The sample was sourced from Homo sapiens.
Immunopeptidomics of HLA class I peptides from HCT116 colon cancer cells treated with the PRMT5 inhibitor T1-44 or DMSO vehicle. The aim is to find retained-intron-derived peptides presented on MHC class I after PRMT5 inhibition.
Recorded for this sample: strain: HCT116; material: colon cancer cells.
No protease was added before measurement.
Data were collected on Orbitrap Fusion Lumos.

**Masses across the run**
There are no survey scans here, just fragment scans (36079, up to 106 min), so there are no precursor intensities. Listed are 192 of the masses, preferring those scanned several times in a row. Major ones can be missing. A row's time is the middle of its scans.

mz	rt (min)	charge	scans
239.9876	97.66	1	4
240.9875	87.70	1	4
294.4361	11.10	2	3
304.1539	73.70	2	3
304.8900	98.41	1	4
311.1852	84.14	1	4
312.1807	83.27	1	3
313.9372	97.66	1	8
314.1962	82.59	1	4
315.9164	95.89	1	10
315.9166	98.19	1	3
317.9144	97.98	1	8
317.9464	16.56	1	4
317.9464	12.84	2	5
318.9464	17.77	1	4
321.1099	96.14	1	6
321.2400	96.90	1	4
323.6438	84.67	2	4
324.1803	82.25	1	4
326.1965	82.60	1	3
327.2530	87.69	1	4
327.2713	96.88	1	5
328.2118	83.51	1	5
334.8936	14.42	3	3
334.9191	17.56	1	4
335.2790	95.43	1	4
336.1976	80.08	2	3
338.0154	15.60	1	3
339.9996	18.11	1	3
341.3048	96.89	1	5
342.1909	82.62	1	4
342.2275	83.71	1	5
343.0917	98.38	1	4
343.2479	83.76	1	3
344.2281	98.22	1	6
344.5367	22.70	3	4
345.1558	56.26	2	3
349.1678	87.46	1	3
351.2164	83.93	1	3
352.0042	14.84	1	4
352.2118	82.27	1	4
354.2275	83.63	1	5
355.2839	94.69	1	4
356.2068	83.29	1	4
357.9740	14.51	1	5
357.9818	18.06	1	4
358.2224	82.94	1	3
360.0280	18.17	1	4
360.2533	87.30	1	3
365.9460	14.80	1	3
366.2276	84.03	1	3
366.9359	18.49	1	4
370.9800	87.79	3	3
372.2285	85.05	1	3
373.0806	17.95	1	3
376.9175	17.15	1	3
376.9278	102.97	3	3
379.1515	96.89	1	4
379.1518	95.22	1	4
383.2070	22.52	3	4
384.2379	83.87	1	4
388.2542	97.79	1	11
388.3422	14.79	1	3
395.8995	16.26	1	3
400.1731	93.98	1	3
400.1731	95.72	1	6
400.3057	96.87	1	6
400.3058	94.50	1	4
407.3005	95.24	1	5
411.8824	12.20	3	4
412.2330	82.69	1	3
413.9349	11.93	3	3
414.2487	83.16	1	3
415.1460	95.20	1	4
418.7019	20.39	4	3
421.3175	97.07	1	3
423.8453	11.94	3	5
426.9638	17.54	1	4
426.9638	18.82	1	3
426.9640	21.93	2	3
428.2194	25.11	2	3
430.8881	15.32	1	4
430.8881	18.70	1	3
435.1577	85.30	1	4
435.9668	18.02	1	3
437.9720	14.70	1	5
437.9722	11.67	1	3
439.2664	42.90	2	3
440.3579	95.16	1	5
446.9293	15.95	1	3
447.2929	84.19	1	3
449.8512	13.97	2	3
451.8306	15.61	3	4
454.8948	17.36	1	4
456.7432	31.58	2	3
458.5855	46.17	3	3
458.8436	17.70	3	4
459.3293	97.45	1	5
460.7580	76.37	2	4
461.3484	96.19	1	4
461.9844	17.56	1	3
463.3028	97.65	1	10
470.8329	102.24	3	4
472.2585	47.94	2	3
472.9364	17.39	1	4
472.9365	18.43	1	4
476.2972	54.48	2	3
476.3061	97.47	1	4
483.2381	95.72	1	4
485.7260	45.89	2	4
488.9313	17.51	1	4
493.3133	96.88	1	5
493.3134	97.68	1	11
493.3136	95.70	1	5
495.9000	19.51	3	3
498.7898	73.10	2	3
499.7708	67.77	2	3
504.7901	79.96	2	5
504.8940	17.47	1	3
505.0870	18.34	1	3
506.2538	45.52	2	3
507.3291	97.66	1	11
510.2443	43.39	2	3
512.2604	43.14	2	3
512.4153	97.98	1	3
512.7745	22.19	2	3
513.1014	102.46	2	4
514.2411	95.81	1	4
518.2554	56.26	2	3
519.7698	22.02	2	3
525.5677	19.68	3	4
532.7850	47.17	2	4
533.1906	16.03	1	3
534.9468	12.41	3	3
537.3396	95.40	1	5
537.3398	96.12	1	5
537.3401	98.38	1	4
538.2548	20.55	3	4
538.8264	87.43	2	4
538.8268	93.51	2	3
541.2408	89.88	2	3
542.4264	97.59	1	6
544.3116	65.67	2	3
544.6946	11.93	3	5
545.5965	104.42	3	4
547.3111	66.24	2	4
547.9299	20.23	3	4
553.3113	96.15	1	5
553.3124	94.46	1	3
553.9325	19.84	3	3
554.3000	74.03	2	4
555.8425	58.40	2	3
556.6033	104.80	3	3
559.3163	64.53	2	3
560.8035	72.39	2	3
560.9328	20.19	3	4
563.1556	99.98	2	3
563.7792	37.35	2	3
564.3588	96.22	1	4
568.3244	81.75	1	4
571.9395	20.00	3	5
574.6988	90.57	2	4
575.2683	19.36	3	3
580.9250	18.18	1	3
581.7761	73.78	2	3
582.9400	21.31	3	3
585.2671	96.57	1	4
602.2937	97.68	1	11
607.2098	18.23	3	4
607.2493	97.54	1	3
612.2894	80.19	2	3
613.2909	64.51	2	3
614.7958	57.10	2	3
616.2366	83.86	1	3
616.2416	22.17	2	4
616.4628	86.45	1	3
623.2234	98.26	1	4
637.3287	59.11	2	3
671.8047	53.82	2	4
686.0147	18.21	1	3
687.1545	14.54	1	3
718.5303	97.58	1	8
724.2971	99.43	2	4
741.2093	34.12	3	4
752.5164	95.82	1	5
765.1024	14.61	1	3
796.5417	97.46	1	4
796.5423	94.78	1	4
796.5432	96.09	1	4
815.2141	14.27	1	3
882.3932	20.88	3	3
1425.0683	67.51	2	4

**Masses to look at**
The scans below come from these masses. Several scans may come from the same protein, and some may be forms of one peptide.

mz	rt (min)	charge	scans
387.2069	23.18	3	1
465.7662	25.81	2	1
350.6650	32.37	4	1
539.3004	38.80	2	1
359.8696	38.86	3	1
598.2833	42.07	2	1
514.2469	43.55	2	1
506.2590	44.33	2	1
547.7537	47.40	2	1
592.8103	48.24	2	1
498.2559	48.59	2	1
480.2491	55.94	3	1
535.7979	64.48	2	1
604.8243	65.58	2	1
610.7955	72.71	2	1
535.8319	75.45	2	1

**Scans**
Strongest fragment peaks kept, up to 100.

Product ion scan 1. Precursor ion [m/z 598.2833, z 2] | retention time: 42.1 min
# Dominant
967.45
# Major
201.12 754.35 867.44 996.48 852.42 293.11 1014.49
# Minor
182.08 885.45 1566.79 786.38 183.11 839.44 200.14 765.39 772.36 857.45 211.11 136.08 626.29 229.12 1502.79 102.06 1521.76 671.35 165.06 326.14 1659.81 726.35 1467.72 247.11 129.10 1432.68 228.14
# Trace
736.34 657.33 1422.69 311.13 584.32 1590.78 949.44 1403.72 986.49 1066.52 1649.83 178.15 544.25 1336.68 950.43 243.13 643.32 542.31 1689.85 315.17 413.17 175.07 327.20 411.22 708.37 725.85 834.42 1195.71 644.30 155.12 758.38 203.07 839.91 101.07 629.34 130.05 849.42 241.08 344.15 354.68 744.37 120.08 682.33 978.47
What each peak is:
y1 +Y	182.08
y2 +E	311.13
y5 +RQI	708.37
y6 +G	765.39
y7 +S	852.42
y8 +D	967.45
y9 +V	1066.52
b2 +EV	229.12
b3 +D	344.15
b6 +SGR	644.30
b7 +Q	772.36
b8 +I	885.45
b9 +E	1014.49
y2-H2O	293.11
y7-H2O	834.42
y8-H2O	949.44
y8-NH3	950.43
b2-H2O	211.11
b3-H2O	326.14
b4-H2O	413.17
b6-H2O	626.29
b7-H2O	754.35
b8-H2O	867.44
b9-H2O	996.48
a1	102.06
a2	201.12
a7	744.37
a8	857.45
a9	986.49
int DS-CO	175.07
int DS	203.07
int IE	243.13
immonium Q	101.07
immonium Y	136.08
Sequence: EVDSGRQIEY (firm)
Source protein: Lamin-B1 (LMNB1, P20700)

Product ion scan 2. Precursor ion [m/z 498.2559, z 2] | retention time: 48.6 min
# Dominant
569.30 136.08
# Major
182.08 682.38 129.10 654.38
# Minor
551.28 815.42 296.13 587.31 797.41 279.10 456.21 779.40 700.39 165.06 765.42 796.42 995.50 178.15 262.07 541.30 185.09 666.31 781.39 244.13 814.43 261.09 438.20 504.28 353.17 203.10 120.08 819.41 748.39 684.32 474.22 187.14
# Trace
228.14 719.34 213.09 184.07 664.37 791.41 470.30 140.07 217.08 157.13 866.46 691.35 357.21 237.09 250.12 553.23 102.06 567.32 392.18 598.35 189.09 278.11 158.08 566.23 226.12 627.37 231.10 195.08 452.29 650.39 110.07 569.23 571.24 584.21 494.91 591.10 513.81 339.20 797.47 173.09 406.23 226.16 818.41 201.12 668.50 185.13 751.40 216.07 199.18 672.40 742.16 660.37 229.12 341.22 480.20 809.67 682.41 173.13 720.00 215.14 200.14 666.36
What each peak is:
y1 +Y	182.08
y2 +N	296.13
y5 +KII	650.39
y6 +D	765.42
y7 +T	866.46
b2 +ET	231.10
b4 +DK	474.22
b5 +I	587.31
b6 +I	700.39
b7 +N	814.43
y2-H2O	278.11
y2-NH3	279.10
y3-NH3	392.18
y4-H2O	504.28
y6-NH3	748.39
b2-H2O	213.09
b4-H2O	456.21
b5-H2O	569.30
b6-H2O	682.38
b7-H2O	796.42
b7-NH3	797.41
a1	102.06
a2	203.10
a6	672.40
precursor	995.50
int TD-CO	189.09
int IN-CO	200.14
int TD	217.08
int IN	228.14
int DK	244.13
int IIN	341.22
int DKI	357.21
int DKII	470.30
immonium Y	136.08
Sequence: ETDKIINY (firm)
Source protein: Nuclear receptor coactivator 5 (NCOA5, Q9HCD5)

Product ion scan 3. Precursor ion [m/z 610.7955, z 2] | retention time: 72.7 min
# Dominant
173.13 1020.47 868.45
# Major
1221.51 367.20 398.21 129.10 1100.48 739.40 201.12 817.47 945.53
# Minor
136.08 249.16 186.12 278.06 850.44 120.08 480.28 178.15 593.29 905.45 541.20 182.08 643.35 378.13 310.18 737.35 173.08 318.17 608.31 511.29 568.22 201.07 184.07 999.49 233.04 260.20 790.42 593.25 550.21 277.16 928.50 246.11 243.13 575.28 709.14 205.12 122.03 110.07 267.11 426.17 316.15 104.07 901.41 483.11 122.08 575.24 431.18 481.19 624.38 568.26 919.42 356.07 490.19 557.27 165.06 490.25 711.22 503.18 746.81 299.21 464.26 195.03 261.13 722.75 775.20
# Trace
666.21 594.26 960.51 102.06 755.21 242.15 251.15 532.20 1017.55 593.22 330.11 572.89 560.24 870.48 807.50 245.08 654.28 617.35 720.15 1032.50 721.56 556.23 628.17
What each peak is:
y1 +Y	182.08
y2 +K	310.18
y3 +G	367.20
y4 +I	480.28
y5 +Y	643.35
y6 +F	790.42
y7 +D	905.45
y8 +D	1020.47
b2 +SL	201.12
b3 +D	316.15
b4 +D	431.18
b5-H2O	560.24
a2	173.13
int IGK	299.21
int DDF	378.13
int DFY	426.17
int DDFY	541.20
immonium F	120.08
immonium Y	136.08
Sequence: SLDDFYIGKY (firm)
Source protein: Rho-related BTB domain-containing protein 3 (RHOBTB3, O94955)

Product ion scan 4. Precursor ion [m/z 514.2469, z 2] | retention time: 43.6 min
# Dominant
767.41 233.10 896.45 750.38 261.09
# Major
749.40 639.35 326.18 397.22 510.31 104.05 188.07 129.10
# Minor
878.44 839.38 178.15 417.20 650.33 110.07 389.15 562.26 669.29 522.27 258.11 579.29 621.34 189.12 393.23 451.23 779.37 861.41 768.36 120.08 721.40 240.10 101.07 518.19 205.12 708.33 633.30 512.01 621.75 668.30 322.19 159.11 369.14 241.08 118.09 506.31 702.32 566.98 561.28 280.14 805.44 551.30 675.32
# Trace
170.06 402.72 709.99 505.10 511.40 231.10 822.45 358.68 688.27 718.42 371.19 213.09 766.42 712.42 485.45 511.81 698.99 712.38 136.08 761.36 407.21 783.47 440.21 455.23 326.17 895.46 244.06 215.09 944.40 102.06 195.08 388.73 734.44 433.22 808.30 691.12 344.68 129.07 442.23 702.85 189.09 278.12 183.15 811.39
What each peak is:
y1 +V	118.09
y2 +A	189.12
y3 +H	326.18
y4 +A	397.22
y5 +L	510.31
y6 +E	639.35
y7 +Q	767.41
y8 +E	896.45
b2 +ME	261.09
b3 +Q	389.15
b4 +E	518.19
b6 +LA	702.32
b7 +H	839.38
y6-H2O	621.34
y7-H2O	749.40
y7-NH3	750.38
y8-H2O	878.44
y8-NH3++	440.21
a2	233.10
int EQ-H2O	240.10
int EQ	258.11
int AHA	280.14
int LAH	322.19
int QEL	371.19
int LAHA	393.23
int QELA	442.23
int ELAH	451.23
immonium Q	101.07
immonium E	102.06
immonium M	104.05
immonium H	110.07
Sequence: MEQELAHAV (firm)
Source protein: Diacylglycerol kinase delta (DGKD, Q16760)

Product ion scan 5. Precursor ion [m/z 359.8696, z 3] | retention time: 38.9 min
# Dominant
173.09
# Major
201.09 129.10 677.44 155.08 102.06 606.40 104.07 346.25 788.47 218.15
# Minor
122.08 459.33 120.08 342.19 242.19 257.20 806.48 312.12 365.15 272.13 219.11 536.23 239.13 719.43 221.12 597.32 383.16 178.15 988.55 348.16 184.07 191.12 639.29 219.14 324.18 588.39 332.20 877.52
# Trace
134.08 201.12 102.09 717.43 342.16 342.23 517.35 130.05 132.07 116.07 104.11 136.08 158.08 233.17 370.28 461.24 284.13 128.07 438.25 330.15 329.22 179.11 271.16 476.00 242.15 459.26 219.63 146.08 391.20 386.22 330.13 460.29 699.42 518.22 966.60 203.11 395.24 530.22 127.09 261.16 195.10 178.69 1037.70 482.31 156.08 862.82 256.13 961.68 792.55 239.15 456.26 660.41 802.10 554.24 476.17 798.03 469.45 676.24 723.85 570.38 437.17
What each peak is:
y2 +KA	218.15
y3 +K	346.25
y4 +L	459.33
y5 +F	606.40
y6 +A	677.44
y7 +E	806.48
y8 +A	877.52
b2 +AE	201.09
b3 +A	272.13
b9	988.55
y2-NH3	201.12
y3-NH3	329.22
y6-NH3	660.41
y7-H2O	788.47
b4-H2O	383.16
a2	173.09
int AF-CO	191.12
int AF	219.11
int FL-CO	233.17
int LK	242.19
int KK	257.20
int FL	261.16
int EAE-H2O	312.12
int EAE	330.13
int EAF-H2O	330.15
int AFL	332.20
int EAF	348.16
int LKK	370.28
int AFLK	460.29
int EAFL	461.24
int FLKK	517.35
immonium E	102.06
immonium F	120.08
Sequence: AEAEAFLKKA (firm)
Source protein: MAP7 domain-containing protein 1 (MAP7D1, Q3KQU3)

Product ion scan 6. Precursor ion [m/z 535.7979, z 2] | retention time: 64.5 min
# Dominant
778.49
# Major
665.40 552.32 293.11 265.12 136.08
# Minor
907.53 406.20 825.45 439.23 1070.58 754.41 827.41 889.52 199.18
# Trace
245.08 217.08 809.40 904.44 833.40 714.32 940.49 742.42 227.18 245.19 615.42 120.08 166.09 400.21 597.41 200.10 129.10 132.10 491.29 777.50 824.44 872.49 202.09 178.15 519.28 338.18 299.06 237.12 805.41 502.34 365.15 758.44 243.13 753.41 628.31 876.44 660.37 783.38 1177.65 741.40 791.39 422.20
What each peak is:
y2 +RY	338.18
y3 +T	439.23
y4 +I	552.32
y5 +I	665.40
y6 +L	778.49
y7 +E	907.53
b2 +YE	293.11
b3 +L	406.20
b4 +I	519.28
b7 +ITR	889.52
y3-NH3	422.20
b7-NH3	872.49
a2	265.12
a4	491.29
int LI-CO	199.18
int LI	227.18
int EL	243.13
immonium Y	136.08
Sequence: YELIITRY (firm)
Source protein: Calpain-1 catalytic subunit (CAPN1, P07384)

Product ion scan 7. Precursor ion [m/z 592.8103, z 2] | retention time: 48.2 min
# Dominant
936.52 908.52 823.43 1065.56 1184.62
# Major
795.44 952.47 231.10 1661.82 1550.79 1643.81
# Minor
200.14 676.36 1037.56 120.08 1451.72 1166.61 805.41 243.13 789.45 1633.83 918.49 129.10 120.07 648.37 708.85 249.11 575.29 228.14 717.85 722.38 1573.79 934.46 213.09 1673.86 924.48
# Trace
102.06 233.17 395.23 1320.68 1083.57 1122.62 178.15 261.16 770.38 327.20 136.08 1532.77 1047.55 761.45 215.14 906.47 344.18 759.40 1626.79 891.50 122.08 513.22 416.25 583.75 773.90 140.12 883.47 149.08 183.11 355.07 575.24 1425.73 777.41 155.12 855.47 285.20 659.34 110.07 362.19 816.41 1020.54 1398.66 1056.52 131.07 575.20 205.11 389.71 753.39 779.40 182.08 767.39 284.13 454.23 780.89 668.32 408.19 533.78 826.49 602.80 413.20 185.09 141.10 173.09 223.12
What each peak is:
y1 +T	120.07
y2 +E	249.11
y3 +I	362.19
y8	1056.52
b2 +KR	285.20
b3 +M	416.25
b5 +PY	676.36
b6 +F	823.43
b7 +I	936.52
b8 +E	1065.56
y1-H2O	102.06
y2-H2O	231.10
y3-H2O	344.18
b5-NH3	659.34
b8-H2O	1047.55
a5	648.37
a6	795.44
a7	908.52
a8	1037.56
precursor	1184.62
int PYF	408.19
immonium F	120.08
immonium Y	136.08
Sequence: KRMPYFIET (firm)
Source protein: DNA-directed RNA polymerase III subunit RPC7 (POLR3G, O15318)

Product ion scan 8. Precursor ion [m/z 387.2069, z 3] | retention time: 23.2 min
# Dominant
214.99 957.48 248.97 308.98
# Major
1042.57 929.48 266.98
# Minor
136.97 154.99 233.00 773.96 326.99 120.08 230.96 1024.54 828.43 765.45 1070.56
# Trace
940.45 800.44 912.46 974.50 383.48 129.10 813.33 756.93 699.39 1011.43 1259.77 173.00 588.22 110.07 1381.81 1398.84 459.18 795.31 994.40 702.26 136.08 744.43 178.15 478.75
What each peak is:
b5	699.39
b6 +E	828.43
b7 +E	957.48
b8 +I	1070.56
b7-NH3	940.45
a6	800.44
a7	929.48
a8	1042.57
Sequence: REKEREEIA (good)
Source protein: Nuclear receptor coactivator 5 (NCOA5, Q9HCD5)

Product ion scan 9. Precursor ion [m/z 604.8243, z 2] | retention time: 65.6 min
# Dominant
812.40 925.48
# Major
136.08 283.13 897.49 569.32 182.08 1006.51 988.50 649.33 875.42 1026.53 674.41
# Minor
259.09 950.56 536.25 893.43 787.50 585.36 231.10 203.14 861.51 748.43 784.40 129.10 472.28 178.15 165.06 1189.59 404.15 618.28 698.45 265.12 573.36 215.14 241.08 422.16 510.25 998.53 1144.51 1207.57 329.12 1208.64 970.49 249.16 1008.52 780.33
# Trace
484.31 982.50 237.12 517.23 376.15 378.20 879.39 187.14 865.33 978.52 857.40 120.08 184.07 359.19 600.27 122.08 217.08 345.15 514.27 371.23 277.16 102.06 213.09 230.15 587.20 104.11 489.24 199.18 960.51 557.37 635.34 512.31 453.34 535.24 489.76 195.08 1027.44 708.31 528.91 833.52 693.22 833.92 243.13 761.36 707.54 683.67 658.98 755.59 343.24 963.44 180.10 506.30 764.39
What each peak is:
y2 +LA	203.14
y5 +KEL	573.36
y6 +T	674.41
y7 +L	787.50
y8 +Y	950.56
b2 +EE	259.09
b3 +Y	422.16
b4 +L	535.24
b6 +TK	764.39
b7 +E	893.43
b8 +L	1006.51
b2-H2O	241.08
b3-H2O	404.15
b4-H2O	517.23
b5-H2O	618.28
b7-H2O	875.42
b8-H2O	988.50
a1	102.06
a2	231.10
a8	978.52
precursor	1208.64
int LTK	343.24
int TKE	359.19
int KEL	371.23
int YLT	378.20
int LTKE	472.28
int KELL	484.31
int YLTK	506.30
immonium Y	136.08
Sequence: EEYLTKELLA (firm)
Source protein: BAG family molecular chaperone regulator 3 (BAG3, O95817)

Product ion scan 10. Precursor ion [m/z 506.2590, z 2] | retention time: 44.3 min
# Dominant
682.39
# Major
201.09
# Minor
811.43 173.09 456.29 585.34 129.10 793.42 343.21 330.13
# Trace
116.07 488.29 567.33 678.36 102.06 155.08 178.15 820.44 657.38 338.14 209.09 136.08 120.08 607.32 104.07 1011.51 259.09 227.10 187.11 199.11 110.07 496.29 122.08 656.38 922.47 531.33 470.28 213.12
What each peak is:
y2 +PA	187.11
y5 +RLE	585.34
y6 +P	682.39
y7 +E	811.43
b2 +AE	201.09
b3 +E	330.13
b8	922.47
y5-H2O	567.33
y7-H2O	793.42
b6-H2O	678.36
a2	173.09
precursor	1011.51
int EP-CO	199.11
int EP-H2O	209.09
int EP	227.10
int EE	259.09
int EPRL	496.29
immonium E	102.06
Sequence: AEEPRLEPA (firm)
Source protein: Conserved oligomeric Golgi complex subunit 8 (COG8, Q96MW5)

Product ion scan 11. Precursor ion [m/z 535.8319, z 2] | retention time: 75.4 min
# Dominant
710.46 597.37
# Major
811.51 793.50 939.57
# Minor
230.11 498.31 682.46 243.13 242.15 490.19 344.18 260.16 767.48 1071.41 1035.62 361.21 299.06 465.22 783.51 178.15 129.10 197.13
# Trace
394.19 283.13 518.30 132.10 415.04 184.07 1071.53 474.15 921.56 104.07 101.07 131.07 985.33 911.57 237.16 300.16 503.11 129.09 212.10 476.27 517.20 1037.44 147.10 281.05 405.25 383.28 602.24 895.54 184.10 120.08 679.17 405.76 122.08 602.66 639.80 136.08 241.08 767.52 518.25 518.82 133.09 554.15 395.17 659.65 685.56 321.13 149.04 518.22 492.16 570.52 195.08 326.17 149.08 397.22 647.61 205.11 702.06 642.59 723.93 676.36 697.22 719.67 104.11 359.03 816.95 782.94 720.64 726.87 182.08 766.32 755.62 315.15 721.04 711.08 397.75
What each peak is:
y1 +I	132.10
y2 +Q	260.16
y3 +T	361.21
b3 +RII	383.28
b4 +D	498.31
b5 +V	597.37
b6 +I	710.46
b7 +T	811.51
b8 +Q	939.57
y2-H2O	242.15
y2-NH3	243.13
y3-NH3	344.18
b7-H2O	793.50
b8-H2O	921.56
a6	682.46
a7	783.51
a8	911.57
int TQ-H2O	212.10
int TQ	230.11
immonium Q	101.07
Sequence: RIIDVITQI (firm)
Source protein: B2 bradykinin receptor (BDKRB2, P30411)

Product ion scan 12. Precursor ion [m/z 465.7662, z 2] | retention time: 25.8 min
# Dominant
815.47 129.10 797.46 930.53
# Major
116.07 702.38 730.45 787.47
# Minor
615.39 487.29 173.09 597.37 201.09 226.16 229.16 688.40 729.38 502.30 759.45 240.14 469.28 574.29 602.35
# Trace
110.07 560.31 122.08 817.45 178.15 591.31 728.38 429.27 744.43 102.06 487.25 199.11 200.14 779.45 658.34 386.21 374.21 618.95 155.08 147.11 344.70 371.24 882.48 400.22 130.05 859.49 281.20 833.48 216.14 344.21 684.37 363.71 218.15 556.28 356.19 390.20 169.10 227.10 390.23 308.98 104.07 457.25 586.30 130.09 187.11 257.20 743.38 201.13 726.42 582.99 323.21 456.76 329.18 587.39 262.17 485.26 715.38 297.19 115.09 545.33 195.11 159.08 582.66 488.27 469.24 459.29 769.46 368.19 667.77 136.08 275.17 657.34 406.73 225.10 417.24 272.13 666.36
What each peak is:
y1 +P	116.07
y2 +L	229.16
y5 +TSK	545.33
y6 +G	602.35
y7 +K	730.45
y8 +E	859.49
b2 +AE	201.09
b3 +K	329.18
b4 +G	386.21
b5 +T	487.25
b6 +S	574.29
b7 +K	702.38
b8 +L	815.47
b4-H2O	368.19
b5-H2O	469.24
b6-H2O	556.28
b7-H2O	684.37
b8-H2O	797.46
a2	173.09
a8	787.47
precursor-H2O++	456.76
precursor-NH3++	457.25
precursor	930.53
int GT	159.08
int SK	216.14
int KGTS	374.21
immonium E	102.06
Sequence: AEKGTSKLP (firm)
Source protein: Cdc42 effector protein 4 (CDC42EP4, Q9H3Q1)

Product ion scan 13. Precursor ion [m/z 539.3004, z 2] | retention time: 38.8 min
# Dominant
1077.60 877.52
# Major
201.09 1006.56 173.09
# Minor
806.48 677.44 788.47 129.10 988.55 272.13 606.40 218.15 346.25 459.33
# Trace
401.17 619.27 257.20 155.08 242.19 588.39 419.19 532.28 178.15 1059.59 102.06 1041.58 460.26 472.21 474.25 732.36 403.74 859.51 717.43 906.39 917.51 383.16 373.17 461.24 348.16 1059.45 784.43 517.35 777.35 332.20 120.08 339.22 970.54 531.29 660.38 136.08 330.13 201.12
Same neutral mass as scan 5, in a different charge state and at about the same time. The peaks in common include that scan's b9, y2, y3, y4, y5, y6, y7 and y8.
What each peak is:
y2 +KA	218.15
y3 +K	346.25
y4 +L	459.33
y5 +F	606.40
y6 +A	677.44
y6++	339.22
y7 +E	806.48
y7++	403.74
y8 +A	877.52
y9 +E	1006.56
b2 +AE	201.09
b3 +A	272.13
b4 +E	401.17
b5 +A	472.21
b6 +F	619.27
b7 +L	732.36
b9 +KK	988.55
y2-NH3	201.12
y7-H2O	788.47
y8-H2O	859.51
b4-H2O	383.16
b9-H2O	970.54
a2	173.09
a4	373.17
precursor	1077.60
int LK	242.19
int KK	257.20
int EAE	330.13
int AFL	332.20
int EAF	348.16
int AEAF	419.19
int EAFL	461.24
int FLKK	517.35
immonium E	102.06
immonium F	120.08
Sequence: AEAEAFLKKA (firm)
Source protein: MAP7 domain-containing protein 1 (MAP7D1, Q3KQU3)

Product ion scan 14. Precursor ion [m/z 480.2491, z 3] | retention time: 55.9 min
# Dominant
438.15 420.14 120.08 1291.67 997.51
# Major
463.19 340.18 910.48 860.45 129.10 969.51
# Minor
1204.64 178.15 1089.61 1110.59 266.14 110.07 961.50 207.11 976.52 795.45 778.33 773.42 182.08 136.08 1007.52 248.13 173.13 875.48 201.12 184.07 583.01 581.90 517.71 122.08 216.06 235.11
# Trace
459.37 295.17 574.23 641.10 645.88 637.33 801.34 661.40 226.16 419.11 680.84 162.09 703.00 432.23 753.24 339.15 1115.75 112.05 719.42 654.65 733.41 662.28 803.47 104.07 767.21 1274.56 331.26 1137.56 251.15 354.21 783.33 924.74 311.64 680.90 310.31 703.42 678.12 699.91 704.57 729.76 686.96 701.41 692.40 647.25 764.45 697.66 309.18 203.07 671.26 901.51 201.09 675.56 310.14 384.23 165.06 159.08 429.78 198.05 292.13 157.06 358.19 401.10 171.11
What each peak is:
y1 +Y	182.08
y2 +L	295.17
y3 +H	432.23
y7	875.48
y8 +T	976.52
y9 +L	1089.61
y10 +D	1204.64
y11 +S	1291.67
b2 +FS	235.11
b9	1007.52
y11-H2O++	637.33
a2	207.11
immonium H	110.07
immonium F	120.08
immonium Y	136.08
Sequence: FSDLTSRTVHLY (firm)
Source protein: Very long chain fatty acid elongase 7 (ELOVL7, A1L3X0)

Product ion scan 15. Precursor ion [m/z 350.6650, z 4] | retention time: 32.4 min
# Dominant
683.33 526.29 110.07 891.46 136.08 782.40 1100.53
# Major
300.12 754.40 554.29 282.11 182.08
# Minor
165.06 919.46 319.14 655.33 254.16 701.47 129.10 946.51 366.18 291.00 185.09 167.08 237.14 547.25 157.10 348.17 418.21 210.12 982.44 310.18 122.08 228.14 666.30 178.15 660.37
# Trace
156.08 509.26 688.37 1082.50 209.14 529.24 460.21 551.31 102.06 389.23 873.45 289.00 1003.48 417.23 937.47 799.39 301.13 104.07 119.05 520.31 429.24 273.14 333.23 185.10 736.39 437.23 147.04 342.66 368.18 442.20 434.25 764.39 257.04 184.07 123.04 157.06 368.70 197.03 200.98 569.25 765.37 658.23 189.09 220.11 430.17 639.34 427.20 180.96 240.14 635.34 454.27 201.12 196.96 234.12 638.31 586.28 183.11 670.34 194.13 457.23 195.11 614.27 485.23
What each peak is:
y1 +Y	182.08
y2 +H	319.14
y3 +V	418.21
y4 +E	547.25
y5++ +H	342.66
y7 +RY	1003.48
y8 +P	1100.53
b2 +PS	185.09
b3 +D	300.12
b7++	427.20
b8 +E	982.44
y2-H2O	301.13
y4-H2O	529.24
y5-H2O	666.30
b2-H2O	167.08
b3-H2O	282.11
a2	157.10
int HEV-H2O	348.17
int HEV	366.18
int PRY	417.23
int YHE	430.17
int RYH	457.23
int PRYH	554.29
int RYHE	586.28
int PRYHE	683.33
int PRYHEV	782.40
immonium E	102.06
immonium H	110.07
immonium Y	136.08
Sequence: PSDPRYHEVHY (firm)
Source protein: 28S rRNA (cytosine-C(5))-methyltransferase (NSUN5, Q96P11)

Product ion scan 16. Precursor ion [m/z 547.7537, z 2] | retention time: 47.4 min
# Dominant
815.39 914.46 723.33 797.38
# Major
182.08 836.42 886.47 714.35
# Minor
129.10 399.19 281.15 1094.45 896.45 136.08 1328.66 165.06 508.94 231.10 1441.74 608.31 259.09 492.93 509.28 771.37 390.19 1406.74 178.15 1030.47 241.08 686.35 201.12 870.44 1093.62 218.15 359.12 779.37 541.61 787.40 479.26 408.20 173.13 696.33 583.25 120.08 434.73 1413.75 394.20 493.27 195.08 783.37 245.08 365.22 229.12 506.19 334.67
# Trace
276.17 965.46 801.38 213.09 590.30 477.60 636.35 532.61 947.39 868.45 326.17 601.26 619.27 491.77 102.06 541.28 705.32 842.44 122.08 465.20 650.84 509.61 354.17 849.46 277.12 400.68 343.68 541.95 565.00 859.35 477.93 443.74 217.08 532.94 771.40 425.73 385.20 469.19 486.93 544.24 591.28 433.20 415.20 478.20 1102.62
What each peak is:
y2 +KA	218.15
y3 +F	365.22
y4 +N	479.26
y5 +E	608.31
y6 +D	723.33
y7 +I	836.42
y8 +E	965.46
b2 +EE	259.09
y2-NH3	201.12
y5-H2O	590.30
y5-NH3	591.28
y6-H2O	705.32
b2-H2O	241.08
b3-H2O	354.17
b4-H2O	469.19
b7-H2O	859.35
a1	102.06
a2	231.10
int DEN	359.12
int DENF	506.19
immonium F	120.08
Sequence: EEIDENFKA (firm)
Source protein: Calpain-1 catalytic subunit (CAPN1, P07384)
Likely interfering peptide: EEREGITVY [z=2] - y1 182.08, y2 281.15, b3 415.20, b4 544.24, b5 601.26, b6 714.35, b7 815.39, b8 914.46

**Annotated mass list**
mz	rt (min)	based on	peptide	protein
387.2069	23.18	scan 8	REKEREEIA	NCOA5
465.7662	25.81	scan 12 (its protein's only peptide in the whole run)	AEKGTSKLP	CDC42EP4 (rests on one peptide)
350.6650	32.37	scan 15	PSDPRYHEVHY	NSUN5
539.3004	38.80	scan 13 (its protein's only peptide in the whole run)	AEAEAFLKKA	MAP7D1 (rests on one peptide)
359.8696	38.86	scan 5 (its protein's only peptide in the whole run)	AEAEAFLKKA	MAP7D1 (rests on one peptide)
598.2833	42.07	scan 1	EVDSGRQIEY	LMNB1
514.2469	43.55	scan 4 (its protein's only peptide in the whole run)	MEQELAHAV	DGKD (rests on one peptide)
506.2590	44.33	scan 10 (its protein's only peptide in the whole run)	AEEPRLEPA	COG8 (rests on one peptide)
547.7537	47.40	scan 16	EEIDENFKA	CAPN1
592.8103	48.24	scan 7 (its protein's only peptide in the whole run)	KRMPYFIET	POLR3G (rests on one peptide)
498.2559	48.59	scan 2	ETDKIINY	NCOA5
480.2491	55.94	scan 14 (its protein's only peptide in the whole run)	FSDLTSRTVHLY	ELOVL7 (rests on one peptide)
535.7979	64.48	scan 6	YELIITRY	CAPN1
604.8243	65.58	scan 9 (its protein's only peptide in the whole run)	EEYLTKELLA	BAG3 (rests on one peptide)
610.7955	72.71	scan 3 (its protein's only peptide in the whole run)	SLDDFYIGKY	RHOBTB3 (rests on one peptide)
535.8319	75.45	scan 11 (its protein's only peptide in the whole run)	RIIDVITQI	BDKRB2 (rests on one peptide)

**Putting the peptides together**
- Scans 2 and 8: 2 peptides of Nuclear receptor coactivator 5 (NCOA5, Q9HCD5). These scans cover residues 302-310 and 359-366 of its 579 residues.
- Scans 6 and 16: 2 peptides of Calpain-1 catalytic subunit (CAPN1, P07384). These scans cover residues 541-549 and 656-663 of its 714 residues.